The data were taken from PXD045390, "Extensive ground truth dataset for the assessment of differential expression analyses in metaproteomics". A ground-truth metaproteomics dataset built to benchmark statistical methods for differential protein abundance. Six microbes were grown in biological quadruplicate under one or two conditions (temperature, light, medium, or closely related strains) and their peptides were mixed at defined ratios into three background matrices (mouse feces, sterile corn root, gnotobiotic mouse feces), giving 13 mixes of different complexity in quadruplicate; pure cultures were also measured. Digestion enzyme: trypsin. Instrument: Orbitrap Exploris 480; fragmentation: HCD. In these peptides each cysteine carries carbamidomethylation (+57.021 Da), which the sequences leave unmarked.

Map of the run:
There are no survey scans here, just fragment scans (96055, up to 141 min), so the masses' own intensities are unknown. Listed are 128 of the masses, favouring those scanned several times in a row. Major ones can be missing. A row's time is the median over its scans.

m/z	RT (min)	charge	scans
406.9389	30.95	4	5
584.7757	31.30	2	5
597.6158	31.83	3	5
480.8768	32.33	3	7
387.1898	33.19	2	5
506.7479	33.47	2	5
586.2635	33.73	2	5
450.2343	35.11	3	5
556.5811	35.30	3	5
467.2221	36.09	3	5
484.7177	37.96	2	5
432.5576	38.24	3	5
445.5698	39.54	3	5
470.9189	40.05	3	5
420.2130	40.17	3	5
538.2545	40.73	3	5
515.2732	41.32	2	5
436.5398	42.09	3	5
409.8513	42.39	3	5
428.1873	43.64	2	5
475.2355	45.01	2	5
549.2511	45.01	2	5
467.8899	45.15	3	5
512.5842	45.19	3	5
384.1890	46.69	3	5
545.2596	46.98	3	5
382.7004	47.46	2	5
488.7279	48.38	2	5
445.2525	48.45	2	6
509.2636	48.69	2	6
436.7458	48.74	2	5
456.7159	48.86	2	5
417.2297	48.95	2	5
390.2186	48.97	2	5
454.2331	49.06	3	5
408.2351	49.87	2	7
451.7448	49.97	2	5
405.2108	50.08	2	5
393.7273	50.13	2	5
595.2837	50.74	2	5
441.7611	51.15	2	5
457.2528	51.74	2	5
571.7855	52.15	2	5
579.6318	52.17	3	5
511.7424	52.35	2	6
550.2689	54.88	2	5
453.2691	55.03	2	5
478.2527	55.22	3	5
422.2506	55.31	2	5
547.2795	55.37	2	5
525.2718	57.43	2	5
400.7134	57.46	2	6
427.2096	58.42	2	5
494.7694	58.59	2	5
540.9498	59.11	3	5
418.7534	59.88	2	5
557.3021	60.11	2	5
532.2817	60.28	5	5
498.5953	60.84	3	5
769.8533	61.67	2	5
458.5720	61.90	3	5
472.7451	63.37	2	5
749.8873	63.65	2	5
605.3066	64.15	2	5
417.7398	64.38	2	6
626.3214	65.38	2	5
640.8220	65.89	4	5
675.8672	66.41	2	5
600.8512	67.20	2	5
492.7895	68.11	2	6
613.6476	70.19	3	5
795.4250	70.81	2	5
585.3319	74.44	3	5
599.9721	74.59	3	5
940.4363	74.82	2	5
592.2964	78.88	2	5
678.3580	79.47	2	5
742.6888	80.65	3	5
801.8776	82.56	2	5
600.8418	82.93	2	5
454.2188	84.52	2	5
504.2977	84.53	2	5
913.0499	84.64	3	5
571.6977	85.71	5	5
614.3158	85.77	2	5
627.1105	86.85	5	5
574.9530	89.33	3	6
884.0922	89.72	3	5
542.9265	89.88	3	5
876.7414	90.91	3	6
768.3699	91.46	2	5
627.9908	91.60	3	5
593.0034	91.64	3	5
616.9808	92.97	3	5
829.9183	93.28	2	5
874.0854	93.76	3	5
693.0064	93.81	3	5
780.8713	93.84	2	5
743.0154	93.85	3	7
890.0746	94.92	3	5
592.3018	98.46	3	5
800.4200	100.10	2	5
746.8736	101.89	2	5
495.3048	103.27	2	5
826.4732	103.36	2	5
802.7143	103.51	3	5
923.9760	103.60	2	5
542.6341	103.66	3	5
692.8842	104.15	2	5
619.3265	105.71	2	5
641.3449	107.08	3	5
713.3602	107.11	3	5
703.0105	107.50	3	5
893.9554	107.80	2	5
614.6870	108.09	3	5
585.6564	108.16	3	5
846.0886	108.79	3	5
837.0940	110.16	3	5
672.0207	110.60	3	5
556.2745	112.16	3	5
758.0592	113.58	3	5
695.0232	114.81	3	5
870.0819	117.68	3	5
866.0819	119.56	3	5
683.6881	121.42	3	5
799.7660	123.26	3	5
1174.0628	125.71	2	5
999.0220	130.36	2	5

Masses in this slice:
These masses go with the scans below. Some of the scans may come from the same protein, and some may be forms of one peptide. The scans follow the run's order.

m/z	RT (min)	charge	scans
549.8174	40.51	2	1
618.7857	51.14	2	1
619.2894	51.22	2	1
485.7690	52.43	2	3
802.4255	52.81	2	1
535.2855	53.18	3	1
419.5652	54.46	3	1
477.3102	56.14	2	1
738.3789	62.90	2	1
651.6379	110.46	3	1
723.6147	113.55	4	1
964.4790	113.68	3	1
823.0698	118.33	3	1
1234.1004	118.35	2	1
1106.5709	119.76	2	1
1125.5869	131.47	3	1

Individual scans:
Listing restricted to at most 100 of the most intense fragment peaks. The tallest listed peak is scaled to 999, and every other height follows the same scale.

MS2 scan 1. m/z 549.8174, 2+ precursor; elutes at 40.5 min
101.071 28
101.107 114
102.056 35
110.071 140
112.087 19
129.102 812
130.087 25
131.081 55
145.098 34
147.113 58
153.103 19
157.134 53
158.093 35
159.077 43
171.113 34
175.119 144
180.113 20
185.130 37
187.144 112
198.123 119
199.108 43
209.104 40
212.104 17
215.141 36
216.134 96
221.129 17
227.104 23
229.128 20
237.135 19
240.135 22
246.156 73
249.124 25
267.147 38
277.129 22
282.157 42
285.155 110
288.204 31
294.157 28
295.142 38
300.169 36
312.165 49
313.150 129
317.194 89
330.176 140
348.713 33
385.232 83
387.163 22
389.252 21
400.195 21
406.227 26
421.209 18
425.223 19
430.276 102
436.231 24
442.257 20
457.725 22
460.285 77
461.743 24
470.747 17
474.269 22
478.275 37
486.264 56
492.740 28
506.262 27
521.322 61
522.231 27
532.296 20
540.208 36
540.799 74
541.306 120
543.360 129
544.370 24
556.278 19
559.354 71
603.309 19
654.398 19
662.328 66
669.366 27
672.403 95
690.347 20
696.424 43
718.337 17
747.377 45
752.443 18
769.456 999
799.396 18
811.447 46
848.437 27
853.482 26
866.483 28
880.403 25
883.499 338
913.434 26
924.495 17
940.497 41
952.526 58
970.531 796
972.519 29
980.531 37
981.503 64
Likeliest peptide: KSNPELIAAR
Match probability: 99%
Other candidates: none
From: UDP-N-acetylmuramate--L-alanine ligase (murC, Q1ME34, Rhizobium johnstonii)
Peaks accounted for: 101.11 -> a1, 102.06 -> E immonium, 112.09 -> R-NH3 immonium, 157.13 -> int(IA-CO), 158.09 -> y1-NH3, 175.12 -> y1, 185.13 -> int(IA), 198.12 -> b2-H2O, 199.11 -> b2-NH3, 212.10 -> int(NP), 216.13 -> b2, 227.10 -> int(PE), 229.13 -> y2-NH3, 246.16 -> y2, 300.17 -> y3-NH3, 312.17 -> b3-H2O, 313.15 -> b3-NH3, 317.19 -> y3, 330.18 -> b3, 385.23 -> y7(2+), 430.28 -> y4, 442.26 -> y8(2+), 541.31 -> precursor-NH3(2+), 543.36 -> y5, 556.28 -> b5, 654.40 -> y6-H2O, 672.40 -> y6, 769.46 -> y7, 853.48 -> b8, 866.48 -> y8-NH3, 883.50 -> y8, 952.53 -> y9-H2O, 970.53 -> y9

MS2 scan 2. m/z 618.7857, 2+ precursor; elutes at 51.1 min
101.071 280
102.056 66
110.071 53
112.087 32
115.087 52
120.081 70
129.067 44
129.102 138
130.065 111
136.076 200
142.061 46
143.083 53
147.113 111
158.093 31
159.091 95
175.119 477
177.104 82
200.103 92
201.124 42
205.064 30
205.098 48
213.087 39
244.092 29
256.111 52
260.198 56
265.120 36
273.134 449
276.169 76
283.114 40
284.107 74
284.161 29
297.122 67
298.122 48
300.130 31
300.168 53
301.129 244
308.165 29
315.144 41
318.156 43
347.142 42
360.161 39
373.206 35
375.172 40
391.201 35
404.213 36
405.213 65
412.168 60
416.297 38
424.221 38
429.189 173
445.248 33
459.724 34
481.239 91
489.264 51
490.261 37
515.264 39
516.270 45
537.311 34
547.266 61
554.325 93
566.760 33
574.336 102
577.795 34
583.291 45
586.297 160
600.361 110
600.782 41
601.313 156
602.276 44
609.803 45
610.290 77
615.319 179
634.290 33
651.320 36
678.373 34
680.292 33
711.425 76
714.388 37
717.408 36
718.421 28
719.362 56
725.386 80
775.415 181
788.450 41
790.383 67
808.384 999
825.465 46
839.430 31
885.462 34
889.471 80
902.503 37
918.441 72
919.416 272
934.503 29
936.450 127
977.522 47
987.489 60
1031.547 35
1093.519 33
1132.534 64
Likeliest peptide: NWQPTEGNYK
Match probability: 99%
Other candidates: none
From: Lipid A galacturonosyltransferase RgtD (rgtD, Q1MLH5, Rhizobium johnstonii)
Peaks accounted for: 101.07 -> Q immonium, 102.06 -> E immonium, 129.10 -> y1-H2O, 136.08 -> Y immonium, 147.11 -> y1, 159.09 -> W immonium, 273.13 -> a2, 283.11 -> b2-H2O, 284.11 -> b2-NH3, 301.13 -> b2, 412.17 -> b3-NH3, 424.22 -> y3, 429.19 -> b3, 459.72 -> y8-H2O(2+), 481.24 -> y4, 610.29 -> y5, 790.38 -> y7-H2O, 808.38 -> y7, 918.44 -> y8-H2O, 919.42 -> y8-NH3, 936.45 -> y8

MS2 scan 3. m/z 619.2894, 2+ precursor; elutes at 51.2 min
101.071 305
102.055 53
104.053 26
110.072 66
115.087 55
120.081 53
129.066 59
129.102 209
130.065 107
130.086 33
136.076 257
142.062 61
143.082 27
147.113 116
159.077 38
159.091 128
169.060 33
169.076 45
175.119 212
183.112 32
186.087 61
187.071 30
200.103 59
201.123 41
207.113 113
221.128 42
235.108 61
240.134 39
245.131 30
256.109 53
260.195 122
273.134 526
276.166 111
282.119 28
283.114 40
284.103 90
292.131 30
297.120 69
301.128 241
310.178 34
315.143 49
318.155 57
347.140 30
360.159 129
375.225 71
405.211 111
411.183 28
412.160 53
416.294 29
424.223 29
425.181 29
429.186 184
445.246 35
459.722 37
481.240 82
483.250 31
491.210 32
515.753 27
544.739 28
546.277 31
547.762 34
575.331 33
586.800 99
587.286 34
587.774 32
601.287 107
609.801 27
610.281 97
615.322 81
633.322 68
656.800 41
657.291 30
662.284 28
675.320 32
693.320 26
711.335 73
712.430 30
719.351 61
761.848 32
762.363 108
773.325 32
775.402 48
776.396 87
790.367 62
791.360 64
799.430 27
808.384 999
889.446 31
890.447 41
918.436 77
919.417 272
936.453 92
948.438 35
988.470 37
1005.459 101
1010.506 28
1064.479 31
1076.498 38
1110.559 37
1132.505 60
Likeliest peptide: NWQPTEGNYK selected as M+1
Match probability: 99%
Other candidates: none
From: Lipid A galacturonosyltransferase RgtD (rgtD, Q1MLH5, Rhizobium johnstonii)
Peaks accounted for: 101.07 -> Q immonium, 102.06 -> E immonium, 129.10 -> y1-H2O, 130.09 -> y1-NH3, 136.08 -> Y immonium, 147.11 -> y1, 159.08 -> int(EG-CO), 159.09 -> W immonium, 169.06 -> int(EG-H2O), 187.07 -> int(EG), 273.13 -> a2, 283.11 -> b2-H2O, 284.10 -> b2-NH3, 301.13 -> b2, 310.18 -> y2, 315.14 -> int(WQ), 411.18 -> b3-H2O, 412.16 -> b3-NH3, 424.22 -> y3, 429.19 -> b3, 459.72 -> y8-H2O(2+), 481.24 -> y4, 610.28 -> y5, 662.28 -> int(PTEGNY), 693.32 -> y6-H2O, 711.34 -> y6, 790.37 -> y7-H2O, 791.36 -> y7-NH3, 808.38 -> y7, 918.44 -> y8-H2O, 919.42 -> y8-NH3, 936.45 -> y8

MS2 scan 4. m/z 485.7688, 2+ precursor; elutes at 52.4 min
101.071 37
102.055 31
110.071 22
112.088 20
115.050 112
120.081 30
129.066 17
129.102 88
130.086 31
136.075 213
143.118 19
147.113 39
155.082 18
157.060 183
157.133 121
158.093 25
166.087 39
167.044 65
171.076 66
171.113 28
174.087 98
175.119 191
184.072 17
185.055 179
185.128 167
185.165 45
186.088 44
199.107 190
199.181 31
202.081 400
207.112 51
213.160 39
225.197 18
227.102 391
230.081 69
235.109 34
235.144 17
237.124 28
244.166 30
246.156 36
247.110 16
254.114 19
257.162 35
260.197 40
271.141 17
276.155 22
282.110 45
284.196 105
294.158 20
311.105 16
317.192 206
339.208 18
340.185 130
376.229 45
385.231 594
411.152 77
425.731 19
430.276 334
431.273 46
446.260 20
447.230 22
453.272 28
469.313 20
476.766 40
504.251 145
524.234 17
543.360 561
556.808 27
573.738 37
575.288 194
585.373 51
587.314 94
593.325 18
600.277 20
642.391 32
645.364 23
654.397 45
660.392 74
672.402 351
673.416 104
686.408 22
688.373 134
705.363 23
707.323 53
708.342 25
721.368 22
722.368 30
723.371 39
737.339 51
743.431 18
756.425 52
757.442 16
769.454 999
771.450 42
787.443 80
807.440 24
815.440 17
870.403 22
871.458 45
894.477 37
Relative to scan 1, this peptide measures about 128.10 Da lighter. The peaks in common include scan 1's y1, y2, y3, y4, y5, y6, y7 and y7(2+). Shifted by that mass: scan 1's b3 to 202.08 (b2 here).
Likeliest peptide: SNPELIAAR
Match probability: 99%
Other candidates: none
From: UDP-N-acetylmuramate--L-alanine ligase (murC, Q1ME34, Rhizobium johnstonii)
Peaks accounted for: 102.06 -> E immonium, 112.09 -> R-NH3 immonium, 157.13 -> int(IA-CO), 158.09 -> y1-NH3, 174.09 -> a2, 175.12 -> y1, 184.07 -> b2-H2O, 185.06 -> b2-NH3, 185.13 -> int(IA), 199.11 -> int(PE-CO), 202.08 -> b2, 227.10 -> int(PE), 246.16 -> y2, 271.14 -> a3, 282.11 -> b3-NH3, 317.19 -> y3, 340.19 -> int(PEL), 376.23 -> y7-H2O(2+), 385.23 -> y7(2+), 411.15 -> b4-NH3, 430.28 -> y4, 453.27 -> int(PELI), 476.77 -> precursor-H2O(2+), 524.23 -> b5-NH3, 543.36 -> y5, 654.40 -> y6-H2O, 672.40 -> y6, 769.45 -> y7

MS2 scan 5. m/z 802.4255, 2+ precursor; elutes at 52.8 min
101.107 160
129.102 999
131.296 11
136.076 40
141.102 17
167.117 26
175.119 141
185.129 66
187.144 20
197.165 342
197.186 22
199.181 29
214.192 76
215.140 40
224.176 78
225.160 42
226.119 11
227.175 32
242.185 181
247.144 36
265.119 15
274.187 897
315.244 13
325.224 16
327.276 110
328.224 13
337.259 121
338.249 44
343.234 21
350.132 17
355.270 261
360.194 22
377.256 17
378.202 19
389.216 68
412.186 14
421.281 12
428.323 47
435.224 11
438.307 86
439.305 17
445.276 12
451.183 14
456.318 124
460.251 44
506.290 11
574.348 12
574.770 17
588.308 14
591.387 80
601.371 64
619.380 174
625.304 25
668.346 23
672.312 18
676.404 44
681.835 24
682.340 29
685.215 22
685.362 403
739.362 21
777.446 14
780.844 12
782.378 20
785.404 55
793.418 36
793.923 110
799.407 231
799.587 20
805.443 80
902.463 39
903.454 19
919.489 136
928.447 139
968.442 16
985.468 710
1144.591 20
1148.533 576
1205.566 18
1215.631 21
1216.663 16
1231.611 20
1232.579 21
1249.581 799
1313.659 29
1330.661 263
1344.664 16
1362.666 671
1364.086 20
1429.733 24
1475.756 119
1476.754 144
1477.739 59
Likeliest peptide: KIITYGENPQADVR
Match probability: 99%
Other candidates: none
From: UDP-N-acetylmuramate--L-alanine ligase (murC, Q1ME34, Rhizobium johnstonii)
Peaks accounted for: 101.11 -> a1, 136.08 -> Y immonium, 175.12 -> y1, 187.14 -> int(IT-CO), 199.18 -> int(II-CO), 214.19 -> a2, 215.14 -> int(IT), 224.18 -> b2-H2O, 225.16 -> b2-NH3, 226.12 -> int(PQ), 227.18 -> int(II), 242.19 -> b2, 265.12 -> int(TY), 274.19 -> y2, 327.28 -> a3, 328.22 -> int(IIT), 337.26 -> b3-H2O, 350.13 -> int(YGE), 355.27 -> b3, 360.19 -> int(ITY-H2O), 378.20 -> int(ITY), 389.22 -> y3, 428.32 -> a4, 435.22 -> int(ITYG), 438.31 -> b4-H2O, 451.18 -> int(TYGE), 456.32 -> b4, 460.25 -> y4, 574.77 -> y10(2+), 588.31 -> y5, 591.39 -> a5, 601.37 -> b5-H2O, 619.38 -> b5, 676.40 -> b6, 681.84 -> y12(2+), 682.34 -> y12(2+) 13C, 685.36 -> y6, 777.45 -> a7, 782.38 -> y7-NH3, 793.42 -> precursor-H2O(2+), 799.41 -> y7, 805.44 -> b7, 902.46 -> b8-NH3, 919.49 -> b8, 928.45 -> y8, 968.44 -> y9-NH3, 985.47 -> y9, 1144.59 -> b10, 1148.53 -> y10, 1215.63 -> b11, 1249.58 -> y11, 1330.66 -> b12, 1344.66 -> y12-H2O, 1362.67 -> y12, 1429.73 -> b13, 1475.76 -> y13, 1476.75 -> y13 13C

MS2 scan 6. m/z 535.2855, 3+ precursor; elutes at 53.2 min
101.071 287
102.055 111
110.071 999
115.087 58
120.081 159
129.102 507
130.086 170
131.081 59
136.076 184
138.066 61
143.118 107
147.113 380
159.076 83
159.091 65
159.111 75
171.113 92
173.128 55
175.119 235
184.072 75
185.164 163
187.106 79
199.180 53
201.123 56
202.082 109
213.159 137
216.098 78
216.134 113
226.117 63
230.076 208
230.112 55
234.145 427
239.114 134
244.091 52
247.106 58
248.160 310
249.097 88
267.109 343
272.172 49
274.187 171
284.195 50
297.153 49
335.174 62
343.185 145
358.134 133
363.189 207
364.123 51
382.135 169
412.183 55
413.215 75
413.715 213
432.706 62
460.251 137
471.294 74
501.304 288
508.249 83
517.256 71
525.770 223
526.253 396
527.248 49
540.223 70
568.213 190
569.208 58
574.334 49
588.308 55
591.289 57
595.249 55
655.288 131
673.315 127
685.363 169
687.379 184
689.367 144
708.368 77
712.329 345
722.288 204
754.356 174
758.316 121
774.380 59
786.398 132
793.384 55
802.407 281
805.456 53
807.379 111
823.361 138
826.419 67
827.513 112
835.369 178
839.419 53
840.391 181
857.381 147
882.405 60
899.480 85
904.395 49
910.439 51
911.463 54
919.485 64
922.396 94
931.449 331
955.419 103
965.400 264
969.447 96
The same neutral mass as scan 5, at another charge and at about the same time. Recurring here: that scan's b8, y1, y2, y4, y5 and y6.
Likeliest peptide: KIITYGENPQADVR
Match probability: 90%
Other candidates: none
From: UDP-N-acetylmuramate--L-alanine ligase (murC, Q1ME34, Rhizobium johnstonii)
Peaks accounted for: 101.07 -> Q immonium, 102.06 -> E immonium, 136.08 -> Y immonium, 175.12 -> y1, 274.19 -> y2, 343.19 -> y6(2+), 460.25 -> y4, 588.31 -> y5, 685.36 -> y6, 910.44 -> y8-H2O, 919.49 -> b8
Probable co-eluting peptide: HEDWPGLSK, charge 2, m/z 534.76; its peaks: 147.11 -> y1, 234.15 -> y2, 267.11 -> b2, 382.14 -> b3, 501.30 -> y5, 568.21 -> b4, 687.38 -> y6, 722.29 -> b6, 802.41 -> y7, 835.37 -> b7, 931.45 -> y8

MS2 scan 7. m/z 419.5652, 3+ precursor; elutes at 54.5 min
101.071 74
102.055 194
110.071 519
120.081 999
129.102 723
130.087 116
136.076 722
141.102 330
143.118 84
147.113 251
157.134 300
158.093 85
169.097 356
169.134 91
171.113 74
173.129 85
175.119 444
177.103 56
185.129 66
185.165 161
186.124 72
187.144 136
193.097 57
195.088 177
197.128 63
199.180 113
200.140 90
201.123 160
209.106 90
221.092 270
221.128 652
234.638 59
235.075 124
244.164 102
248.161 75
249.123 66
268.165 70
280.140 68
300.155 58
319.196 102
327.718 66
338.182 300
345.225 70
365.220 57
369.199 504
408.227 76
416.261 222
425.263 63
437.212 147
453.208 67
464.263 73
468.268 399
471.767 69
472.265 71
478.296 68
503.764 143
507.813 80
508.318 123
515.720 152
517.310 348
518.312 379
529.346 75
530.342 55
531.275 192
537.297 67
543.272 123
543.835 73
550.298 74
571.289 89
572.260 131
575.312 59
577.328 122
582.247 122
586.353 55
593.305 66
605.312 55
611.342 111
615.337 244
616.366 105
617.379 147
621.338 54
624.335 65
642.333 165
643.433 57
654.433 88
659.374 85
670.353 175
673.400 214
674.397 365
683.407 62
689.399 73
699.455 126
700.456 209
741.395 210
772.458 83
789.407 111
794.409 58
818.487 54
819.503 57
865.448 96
Likeliest peptide: DKGIEVFVGHR
Match probability: 99%
Other candidates: none
From: UDP-N-acetylmuramate--L-alanine ligase (murC, Q1ME34, Rhizobium johnstonii)
Peaks accounted for: 102.06 -> E immonium, 110.07 -> H immonium, 120.08 -> F immonium, 158.09 -> y1-NH3, 175.12 -> y1, 234.64 -> y4(2+), 300.16 -> int(GIE), 369.20 -> y3, 468.27 -> y4, 543.27 -> b5, 615.34 -> y5, 624.34 -> b6-H2O, 789.41 -> b7
Probable co-eluting peptide: TFSM[+15.9949]IKPDATK, charge 3, m/z 418.88; its peaks: 147.11 -> y1, 248.16 -> y2, 249.12 -> b2, 319.20 -> y3, 531.28 -> y5, 659.37 -> y6, 772.46 -> y7

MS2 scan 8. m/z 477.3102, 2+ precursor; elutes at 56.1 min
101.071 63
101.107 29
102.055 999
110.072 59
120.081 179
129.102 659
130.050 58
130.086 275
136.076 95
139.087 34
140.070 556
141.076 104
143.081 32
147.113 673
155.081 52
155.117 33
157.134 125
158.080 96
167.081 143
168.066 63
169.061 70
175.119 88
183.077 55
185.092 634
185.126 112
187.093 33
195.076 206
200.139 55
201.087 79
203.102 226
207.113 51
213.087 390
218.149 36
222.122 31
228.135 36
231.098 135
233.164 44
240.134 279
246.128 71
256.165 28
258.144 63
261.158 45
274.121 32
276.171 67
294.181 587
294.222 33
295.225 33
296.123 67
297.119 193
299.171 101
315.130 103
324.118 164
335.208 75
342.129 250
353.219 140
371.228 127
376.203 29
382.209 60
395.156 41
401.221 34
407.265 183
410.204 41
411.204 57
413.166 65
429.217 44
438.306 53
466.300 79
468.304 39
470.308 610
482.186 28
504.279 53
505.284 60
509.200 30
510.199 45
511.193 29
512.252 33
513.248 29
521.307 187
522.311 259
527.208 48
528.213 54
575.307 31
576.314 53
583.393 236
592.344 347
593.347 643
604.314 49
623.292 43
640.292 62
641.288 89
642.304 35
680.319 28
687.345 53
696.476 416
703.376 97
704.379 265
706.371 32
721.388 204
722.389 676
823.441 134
Likeliest peptide: EKLLPVVR
Match probability: 98%
Other candidates: none
From: UDP-N-acetylmuramate--L-alanine ligase (murC, Q1ME34, Rhizobium johnstonii)
Peaks accounted for: 101.11 -> K immonium, 102.06 -> a1, 175.12 -> y1, 240.13 -> b2-H2O, 258.14 -> b2, 353.22 -> b3-H2O, 371.23 -> b3, 466.30 -> b4-H2O, 468.30 -> precursor-H2O(2+), 470.31 -> y4, 583.39 -> y5, 696.48 -> y6
Probable co-eluting peptide: ETEANLFK, charge 2, m/z 476.24; its peaks: 147.11 -> y1, 231.10 -> b2, 294.18 -> y2, 407.27 -> y3, 521.31 -> y4, 592.34 -> y5, 721.39 -> y6

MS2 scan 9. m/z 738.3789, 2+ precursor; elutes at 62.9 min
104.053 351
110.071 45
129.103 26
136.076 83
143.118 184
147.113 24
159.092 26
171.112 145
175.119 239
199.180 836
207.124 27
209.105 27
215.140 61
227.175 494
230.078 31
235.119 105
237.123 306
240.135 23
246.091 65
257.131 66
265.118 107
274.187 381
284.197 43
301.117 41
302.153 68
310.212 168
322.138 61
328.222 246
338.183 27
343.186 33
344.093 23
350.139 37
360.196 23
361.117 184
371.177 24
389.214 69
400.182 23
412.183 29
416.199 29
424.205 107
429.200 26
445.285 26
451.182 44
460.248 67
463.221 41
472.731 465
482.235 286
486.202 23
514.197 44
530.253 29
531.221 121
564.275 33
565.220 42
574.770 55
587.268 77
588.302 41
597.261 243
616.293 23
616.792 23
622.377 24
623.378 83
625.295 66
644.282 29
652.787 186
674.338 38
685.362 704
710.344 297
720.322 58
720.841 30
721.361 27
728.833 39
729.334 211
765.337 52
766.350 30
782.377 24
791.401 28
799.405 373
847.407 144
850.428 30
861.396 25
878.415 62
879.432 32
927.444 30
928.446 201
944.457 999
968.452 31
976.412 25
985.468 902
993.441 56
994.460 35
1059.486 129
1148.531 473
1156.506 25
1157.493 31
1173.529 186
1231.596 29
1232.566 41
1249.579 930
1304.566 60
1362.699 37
Compared with scan 6, the neutral mass is about 128.09 Da lighter. Recurring here: scan 6's y1, y2, y4, y6 and y6(2+).
Likeliest peptide: IITYGENPQADVR
Match probability: 99%
Other candidates: none
From: UDP-N-acetylmuramate--L-alanine ligase (murC, Q1ME34, Rhizobium johnstonii)
Peaks accounted for: 136.08 -> Y immonium, 175.12 -> y1, 199.18 -> a2, 215.14 -> int(IT), 227.18 -> b2, 237.12 -> int(TY-CO), 265.12 -> int(TY), 274.19 -> y2, 310.21 -> b3-H2O, 322.14 -> int(TYG), 328.22 -> b3, 343.19 -> y6(2+), 389.21 -> y3, 412.18 -> int(PQAD), 451.18 -> int(TYGE), 460.25 -> y4, 574.77 -> y10(2+), 616.29 -> y11-H2O(2+), 616.79 -> y11-H2O(2+) 13C, 625.30 -> y11(2+), 685.36 -> y6, 782.38 -> y7-NH3, 799.41 -> y7, 928.45 -> y8, 985.47 -> y9, 1148.53 -> y10, 1249.58 -> y11
Probable co-eluting peptide: GLMNDPHLDGSYR, charge 2, m/z 737.84; its peaks: 171.11 -> b2, 302.15 -> b3, 338.18 -> y2, 482.24 -> y4, 531.22 -> b5, 597.26 -> y5, 710.34 -> y6, 765.34 -> b7, 847.41 -> y7, 878.42 -> b8, 944.46 -> y8, 993.44 -> b9, 1059.49 -> y9, 1173.53 -> y10, 1304.57 -> y11

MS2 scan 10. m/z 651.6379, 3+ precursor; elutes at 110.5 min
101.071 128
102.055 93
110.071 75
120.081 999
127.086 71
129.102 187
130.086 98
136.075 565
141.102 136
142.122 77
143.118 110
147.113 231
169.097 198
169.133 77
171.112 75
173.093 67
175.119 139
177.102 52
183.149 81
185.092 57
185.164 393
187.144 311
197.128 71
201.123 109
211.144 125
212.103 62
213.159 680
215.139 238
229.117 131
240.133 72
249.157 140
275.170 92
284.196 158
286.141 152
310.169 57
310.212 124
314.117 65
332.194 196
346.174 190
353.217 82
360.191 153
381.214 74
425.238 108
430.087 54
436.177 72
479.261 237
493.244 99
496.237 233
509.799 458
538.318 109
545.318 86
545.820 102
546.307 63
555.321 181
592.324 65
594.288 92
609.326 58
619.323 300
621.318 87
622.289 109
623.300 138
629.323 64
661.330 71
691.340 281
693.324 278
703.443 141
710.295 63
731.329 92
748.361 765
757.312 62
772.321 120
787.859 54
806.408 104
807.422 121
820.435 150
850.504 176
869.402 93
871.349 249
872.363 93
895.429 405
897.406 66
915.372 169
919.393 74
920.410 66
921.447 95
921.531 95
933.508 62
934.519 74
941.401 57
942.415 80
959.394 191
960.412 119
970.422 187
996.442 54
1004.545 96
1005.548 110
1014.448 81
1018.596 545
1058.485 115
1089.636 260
Likeliest peptide: unidentified

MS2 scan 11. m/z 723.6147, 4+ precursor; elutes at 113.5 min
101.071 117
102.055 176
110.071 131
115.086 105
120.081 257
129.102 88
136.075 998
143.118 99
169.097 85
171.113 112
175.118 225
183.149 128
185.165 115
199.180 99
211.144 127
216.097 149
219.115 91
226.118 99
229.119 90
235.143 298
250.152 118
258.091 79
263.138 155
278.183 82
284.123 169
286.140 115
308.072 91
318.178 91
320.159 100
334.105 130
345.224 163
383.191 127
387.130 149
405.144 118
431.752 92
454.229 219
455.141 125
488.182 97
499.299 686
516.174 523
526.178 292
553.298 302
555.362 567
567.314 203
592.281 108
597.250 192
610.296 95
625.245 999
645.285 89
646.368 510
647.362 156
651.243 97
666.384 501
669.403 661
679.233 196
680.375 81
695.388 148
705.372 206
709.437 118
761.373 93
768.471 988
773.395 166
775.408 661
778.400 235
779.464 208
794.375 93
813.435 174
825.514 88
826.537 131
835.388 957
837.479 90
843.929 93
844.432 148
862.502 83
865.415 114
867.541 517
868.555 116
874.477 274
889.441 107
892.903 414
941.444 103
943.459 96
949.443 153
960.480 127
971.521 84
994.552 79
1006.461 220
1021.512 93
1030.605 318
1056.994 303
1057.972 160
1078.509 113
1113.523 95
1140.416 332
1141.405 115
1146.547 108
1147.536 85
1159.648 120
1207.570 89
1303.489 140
Likeliest peptide: LPADVAVITNIDPEHLDHYGNFDAVR
Match probability: 90%
Other candidates: none
From: UDP-N-acetylmuramate--L-alanine ligase (murC, Q1ME34, Rhizobium johnstonii)
Peaks accounted for: 102.06 -> E immonium, 110.07 -> H immonium, 120.08 -> F immonium, 136.08 -> Y immonium, 175.12 -> y1, 183.15 -> a2, 211.14 -> b2, 284.12 -> int(PAD), 286.14 -> int(ADV), 345.22 -> y3, 383.19 -> int(PADV), 454.23 -> int(PADVA), 553.30 -> int(PADVAV), 567.31 -> b6, 666.38 -> b7, 779.46 -> b8, 835.39 -> y14(2+), 862.50 -> b9-H2O, 892.90 -> y15(2+), 941.44 -> y8, 949.44 -> y16(2+), 994.55 -> b10, 1006.46 -> y17(2+), 1056.99 -> y18(2+), 1078.51 -> y9, 1113.52 -> y19(2+)
Probable co-eluting peptide: VYGLDNVQAGEM[+15.9949]VEFPGGIR, charge 3, m/z 723.02; its peaks: 263.14 -> b2, 320.16 -> b3, 499.30 -> y5, 646.37 -> y6, 775.41 -> y7, 874.48 -> y8, 889.44 -> b8, 960.48 -> b9, 1021.51 -> y9, 1146.55 -> b11, 1207.57 -> y11

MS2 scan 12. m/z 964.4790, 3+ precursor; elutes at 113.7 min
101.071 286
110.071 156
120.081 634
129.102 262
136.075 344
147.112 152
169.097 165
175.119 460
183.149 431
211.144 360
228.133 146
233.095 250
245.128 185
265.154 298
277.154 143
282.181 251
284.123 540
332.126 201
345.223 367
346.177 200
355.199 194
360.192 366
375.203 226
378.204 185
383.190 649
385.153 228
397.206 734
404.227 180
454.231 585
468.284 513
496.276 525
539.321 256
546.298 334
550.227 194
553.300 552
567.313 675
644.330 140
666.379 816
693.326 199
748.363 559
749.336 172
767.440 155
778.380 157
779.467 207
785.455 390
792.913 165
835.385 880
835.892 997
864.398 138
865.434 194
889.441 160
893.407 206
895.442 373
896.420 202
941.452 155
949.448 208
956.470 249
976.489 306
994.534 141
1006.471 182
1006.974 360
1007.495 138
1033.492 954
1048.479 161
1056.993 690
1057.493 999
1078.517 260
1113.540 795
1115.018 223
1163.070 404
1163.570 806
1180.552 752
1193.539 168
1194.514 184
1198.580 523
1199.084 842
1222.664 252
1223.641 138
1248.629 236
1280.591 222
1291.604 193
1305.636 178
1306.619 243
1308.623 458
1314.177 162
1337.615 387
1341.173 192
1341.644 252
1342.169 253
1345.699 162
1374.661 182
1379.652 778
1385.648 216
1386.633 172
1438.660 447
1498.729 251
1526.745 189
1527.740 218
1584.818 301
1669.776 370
Same neutral mass as scan 11, in a different charge state and at about the same time. Shared peaks include scan 11's y3, y8, y9, y14(2+), y16(2+), y17(2+), y18(2+) and y19(2+).
Likeliest peptide: LPADVAVITNIDPEHLDHYGNFDAVR
Match probability: 99%
Other candidates: none
From: UDP-N-acetylmuramate--L-alanine ligase (murC, Q1ME34, Rhizobium johnstonii)
Peaks accounted for: 110.07 -> H immonium, 120.08 -> F immonium, 136.08 -> Y immonium, 175.12 -> y1, 183.15 -> a2, 211.14 -> b2, 282.18 -> b3, 284.12 -> int(PAD), 345.22 -> y3, 383.19 -> int(PADV), 397.21 -> b4, 454.23 -> int(PADVA), 468.28 -> a5, 496.28 -> b5, 539.32 -> a6, 553.30 -> int(PADVAV), 567.31 -> b6, 666.38 -> b7, 778.38 -> y7, 779.47 -> b8, 835.39 -> y14(2+), 835.89 -> y14(2+) 13C, 941.45 -> y8, 949.45 -> y16(2+), 1006.47 -> y17(2+), 1006.97 -> y17(2+) 13C, 1048.48 -> y18-NH3(2+), 1056.99 -> y18(2+), 1057.49 -> y18(2+) 13C, 1078.52 -> y9, 1113.54 -> y19(2+), 1163.07 -> y20(2+), 1163.57 -> y20(2+) 13C, 1193.54 -> y10, 1198.58 -> y21(2+), 1199.08 -> y21(2+) 13C, 1222.66 -> b12, 1305.64 -> y23(2+), 1306.62 -> y11, 1341.17 -> y24(2+), 1669.78 -> y14

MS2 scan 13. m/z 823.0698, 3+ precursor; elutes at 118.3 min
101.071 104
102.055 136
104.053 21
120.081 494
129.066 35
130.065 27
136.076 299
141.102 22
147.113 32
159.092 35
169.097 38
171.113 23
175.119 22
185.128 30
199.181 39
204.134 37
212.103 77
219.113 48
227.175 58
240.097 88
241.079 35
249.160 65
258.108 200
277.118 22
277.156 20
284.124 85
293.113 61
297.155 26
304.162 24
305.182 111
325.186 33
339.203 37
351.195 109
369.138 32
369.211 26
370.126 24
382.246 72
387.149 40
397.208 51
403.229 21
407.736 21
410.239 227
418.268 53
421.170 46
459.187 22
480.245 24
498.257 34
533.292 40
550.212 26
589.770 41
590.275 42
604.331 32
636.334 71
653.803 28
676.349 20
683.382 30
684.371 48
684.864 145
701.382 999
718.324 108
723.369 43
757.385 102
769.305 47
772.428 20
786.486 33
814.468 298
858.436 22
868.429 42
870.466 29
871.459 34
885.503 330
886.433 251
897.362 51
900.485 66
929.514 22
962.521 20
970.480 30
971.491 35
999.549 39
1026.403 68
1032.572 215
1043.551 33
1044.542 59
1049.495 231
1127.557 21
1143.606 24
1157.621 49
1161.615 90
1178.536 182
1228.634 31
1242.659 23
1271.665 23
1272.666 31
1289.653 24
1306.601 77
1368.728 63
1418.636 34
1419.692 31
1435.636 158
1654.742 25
Likeliest peptide: APAGLPESYYEQEFALPADITGK
Match probability: 98%
Other candidates: none
From: Lipid A galacturonosyltransferase RgtD (rgtD, Q1MLH5, Rhizobium johnstonii)
Peaks accounted for: 101.07 -> Q immonium, 102.06 -> E immonium, 120.08 -> F immonium, 129.07 -> int(AG), 136.08 -> Y immonium, 141.10 -> a2, 147.11 -> y1, 169.10 -> b2, 171.11 -> int(GL), 185.13 -> int(AL), 204.13 -> y2, 219.11 -> int(FA), 240.10 -> int(EQ-H2O), 258.11 -> int(EQ), 277.12 -> int(EF), 284.12 -> int(PAD), 293.11 -> int(YE), 297.16 -> b4, 305.18 -> y3, 339.20 -> int(PAGL), 351.20 -> y7(2+), 369.14 -> int(EQE-H2O), 382.25 -> a5, 387.15 -> int(EQE), 397.21 -> int(GLPE), 407.74 -> y8(2+), 410.24 -> b5, 418.27 -> y4, 421.17 -> int(YEQ), 498.26 -> int(PADIT), 533.29 -> y5, 550.21 -> int(YEQE), 604.33 -> y6, 636.33 -> b7, 701.38 -> y7, 723.37 -> b8, 769.31 -> int(PESYYE), 814.47 -> y8, 858.44 -> a9, 885.50 -> y9, 886.43 -> b9, 1032.57 -> y10, 1049.50 -> b10, 1143.61 -> y11-H2O, 1161.62 -> y11, 1178.54 -> b11, 1271.67 -> y12-H2O, 1272.67 -> y12-H2O 13C, 1306.60 -> b12, 1435.64 -> b13

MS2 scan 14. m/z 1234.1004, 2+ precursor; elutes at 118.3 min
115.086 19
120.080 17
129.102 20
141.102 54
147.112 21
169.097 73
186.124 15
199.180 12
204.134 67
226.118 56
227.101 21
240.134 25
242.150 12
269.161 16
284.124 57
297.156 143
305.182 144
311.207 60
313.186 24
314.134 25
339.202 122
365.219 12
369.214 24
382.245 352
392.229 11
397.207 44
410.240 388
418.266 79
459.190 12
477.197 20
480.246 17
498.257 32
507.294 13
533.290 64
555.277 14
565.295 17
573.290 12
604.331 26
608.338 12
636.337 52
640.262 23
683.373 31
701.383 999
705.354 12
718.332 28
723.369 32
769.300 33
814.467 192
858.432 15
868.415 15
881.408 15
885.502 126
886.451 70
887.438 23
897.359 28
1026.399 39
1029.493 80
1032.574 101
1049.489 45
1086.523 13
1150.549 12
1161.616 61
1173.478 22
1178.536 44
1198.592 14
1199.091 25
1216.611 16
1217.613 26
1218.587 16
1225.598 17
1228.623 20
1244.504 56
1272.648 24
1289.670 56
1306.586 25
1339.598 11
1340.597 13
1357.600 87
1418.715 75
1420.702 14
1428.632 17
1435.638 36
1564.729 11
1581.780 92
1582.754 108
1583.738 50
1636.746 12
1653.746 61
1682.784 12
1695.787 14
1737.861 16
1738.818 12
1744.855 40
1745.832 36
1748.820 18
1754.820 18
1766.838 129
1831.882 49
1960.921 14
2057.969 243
The same neutral mass as scan 13, at another charge and at about the same time. Shared peaks include that scan's y4, y5, y6, y7, y8, y9, y10 and y11.
Likeliest peptide: APAGLPESYYEQEFALPADITGK
Match probability: 99%
Other candidates: none
From: Lipid A galacturonosyltransferase RgtD (rgtD, Q1MLH5, Rhizobium johnstonii)
Peaks accounted for: 120.08 -> F immonium, 129.10 -> y1-H2O, 141.10 -> a2, 147.11 -> y1, 169.10 -> b2, 186.12 -> y2-H2O, 204.13 -> y2, 226.12 -> int(PAG), 227.10 -> int(PE), 240.13 -> b3, 242.15 -> int(AGL), 269.16 -> a4, 284.12 -> int(PAD), 297.16 -> b4, 305.18 -> y3, 314.13 -> int(PES), 339.20 -> int(PAGL), 382.25 -> a5, 392.23 -> b5-H2O, 397.21 -> int(GLPE), 410.24 -> b5, 418.27 -> y4, 477.20 -> int(PESY), 498.26 -> int(PADIT), 507.29 -> b6, 533.29 -> y5, 555.28 -> int(PADITG), 565.30 -> int(PAGLPE), 604.33 -> y6, 608.34 -> a7, 636.34 -> b7, 640.26 -> int(PESYY), 683.37 -> y7-H2O, 701.38 -> y7, 705.35 -> b8-H2O, 723.37 -> b8, 769.30 -> int(PESYYE), 814.47 -> y8, 868.42 -> b9-H2O, 885.50 -> y9, 1029.49 -> y18(2+), 1032.57 -> y10, 1049.49 -> b10, 1150.55 -> a11, 1161.62 -> y11, 1178.54 -> b11, 1198.59 -> y22(2+), 1199.09 -> y22(2+) 13C, 1225.60 -> precursor-NH3(2+), 1272.65 -> y12-NH3, 1289.67 -> y12, 1306.59 -> b12, 1418.72 -> y13, 1435.64 -> b13, 1581.78 -> y14, 1653.75 -> b15, 1744.86 -> y15, 1748.82 -> b16-H2O, 1766.84 -> b16, 1831.88 -> y16, 1960.92 -> y17, 2057.97 -> y18

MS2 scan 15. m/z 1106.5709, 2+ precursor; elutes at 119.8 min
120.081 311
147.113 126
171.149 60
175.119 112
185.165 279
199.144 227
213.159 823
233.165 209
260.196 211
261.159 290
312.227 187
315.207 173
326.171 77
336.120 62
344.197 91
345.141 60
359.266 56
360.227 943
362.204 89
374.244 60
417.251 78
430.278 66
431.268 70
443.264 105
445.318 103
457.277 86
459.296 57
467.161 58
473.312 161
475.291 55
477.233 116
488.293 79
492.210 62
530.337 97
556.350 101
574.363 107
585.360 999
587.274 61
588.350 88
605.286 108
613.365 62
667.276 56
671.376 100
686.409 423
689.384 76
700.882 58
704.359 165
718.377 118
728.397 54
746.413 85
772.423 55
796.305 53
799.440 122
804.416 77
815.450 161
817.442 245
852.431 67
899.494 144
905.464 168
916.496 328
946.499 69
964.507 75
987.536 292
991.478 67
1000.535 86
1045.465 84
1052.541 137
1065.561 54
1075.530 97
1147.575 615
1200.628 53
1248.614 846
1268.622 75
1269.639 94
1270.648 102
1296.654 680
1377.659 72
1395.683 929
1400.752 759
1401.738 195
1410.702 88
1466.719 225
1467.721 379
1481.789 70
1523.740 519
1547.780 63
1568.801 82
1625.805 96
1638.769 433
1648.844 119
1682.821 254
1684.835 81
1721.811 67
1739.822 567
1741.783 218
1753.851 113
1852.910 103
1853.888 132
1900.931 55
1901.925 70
Likeliest peptide: VLFLTDGAFTCATETPEVLK
Match probability: 90%
Other candidates: none
From: Lipid A galacturonosyltransferase RgtD (rgtD, Q1MLH5, Rhizobium johnstonii)
Peaks accounted for: 120.08 -> F immonium, 147.11 -> y1, 185.17 -> a2, 213.16 -> b2, 233.17 -> int(LF-CO), 260.20 -> y2, 261.16 -> int(LF), 326.17 -> int(PEV), 344.20 -> int(FLT-H2O), 345.14 -> int(TDGA), 359.27 -> y3, 360.23 -> b3, 362.20 -> int(FLT), 374.24 -> int(LFL), 445.32 -> a4, 473.31 -> b4, 475.29 -> int(LFLT), 477.23 -> int(FLTD), 556.35 -> b5-H2O, 574.36 -> b5, 585.36 -> y5, 671.38 -> b6-H2O, 686.41 -> y6, 689.38 -> b6, 728.40 -> b7-H2O, 746.41 -> b7, 799.44 -> b8-H2O, 815.45 -> y7, 817.44 -> b8, 916.50 -> y8, 946.50 -> b9-H2O, 964.51 -> b9, 987.54 -> y9, 991.48 -> y18-H2O(2+), 1065.56 -> b10, 1147.58 -> y10, 1248.61 -> y11, 1377.66 -> y12-H2O, 1395.68 -> y12, 1466.72 -> y13, 1523.74 -> y14, 1638.77 -> y15, 1721.81 -> y16-H2O, 1739.82 -> y16, 1852.91 -> y17
Probable co-eluting peptide: VVIFAGGTGNPFFTTDSAAALR, charge 2, m/z 1106.58; its peaks: 175.12 -> y1, 199.14 -> b2, 312.23 -> b3, 430.28 -> y4, 459.30 -> b4, 530.34 -> b5, 588.35 -> y6, 804.42 -> y8, 905.46 -> y9, 1052.54 -> y10, 1296.65 -> y12, 1410.70 -> y13, 1467.72 -> y14, 1682.82 -> y17, 1753.85 -> y18

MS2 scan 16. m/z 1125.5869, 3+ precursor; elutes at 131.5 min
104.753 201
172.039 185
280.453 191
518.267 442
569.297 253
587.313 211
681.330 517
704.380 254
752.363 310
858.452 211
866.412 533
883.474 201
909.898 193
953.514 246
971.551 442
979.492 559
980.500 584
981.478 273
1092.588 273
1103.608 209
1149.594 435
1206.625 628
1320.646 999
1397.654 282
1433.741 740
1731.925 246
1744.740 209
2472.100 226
Likeliest peptide: TTTTSLVATLLEAGGLDPTVINGGIINAYGTNAR
Match probability: 90%
Other candidates: none
From: UDP-N-acetylmuramate--L-alanine ligase (murC, Q1ME34, Rhizobium johnstonii)
Peaks accounted for: 518.27 -> y5, 681.33 -> y6, 704.38 -> b7, 752.36 -> y7, 858.45 -> b9-H2O, 866.41 -> y8, 971.55 -> b10-H2O, 979.49 -> y9, 980.50 -> y9 13C, 1092.59 -> y10, 1149.59 -> y11, 1206.63 -> y12, 1320.65 -> y13, 1433.74 -> y14

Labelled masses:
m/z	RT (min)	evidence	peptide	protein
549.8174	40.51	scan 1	KSNPELIAAR	murC
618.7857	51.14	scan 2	NWQPTEGNYK	rgtD
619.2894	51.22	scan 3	NWQPTEGNYK selected as M+1	rgtD
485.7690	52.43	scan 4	SNPELIAAR	murC
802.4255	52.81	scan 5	KIITYGENPQADVR	murC
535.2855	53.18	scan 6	KIITYGENPQADVR	murC
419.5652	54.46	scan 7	DKGIEVFVGHR	murC
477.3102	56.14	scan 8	EKLLPVVR	murC
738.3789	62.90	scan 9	IITYGENPQADVR	murC
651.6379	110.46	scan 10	not assigned	-
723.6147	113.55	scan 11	LPADVAVITNIDPEHLDHYGNFDAVR	murC
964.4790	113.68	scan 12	LPADVAVITNIDPEHLDHYGNFDAVR	murC
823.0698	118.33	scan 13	APAGLPESYYEQEFALPADITGK	rgtD
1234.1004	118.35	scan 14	APAGLPESYYEQEFALPADITGK	rgtD
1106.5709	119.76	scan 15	VLFLTDGAFTCATETPEVLK	rgtD
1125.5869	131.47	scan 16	TTTTSLVATLLEAGGLDPTVINGGIINAYGTNAR	murC

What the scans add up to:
- Scans 1, 4, 5, 6, 7, 8, 9, 11, 12 and 16: 8 peptides of UDP-N-acetylmuramate--L-alanine ligase (murC, Q1ME34, Rhizobium johnstonii). These scans cover residues 50-60, 78-95, 119-152, 173-198 and 234-247 of its 471 residues.
- Scans 2, 3, 13, 14 and 15: 3 peptides of Lipid A galacturonosyltransferase RgtD (rgtD, Q1MLH5, Rhizobium johnstonii). These scans cover residues 405-457 of its 473 residues.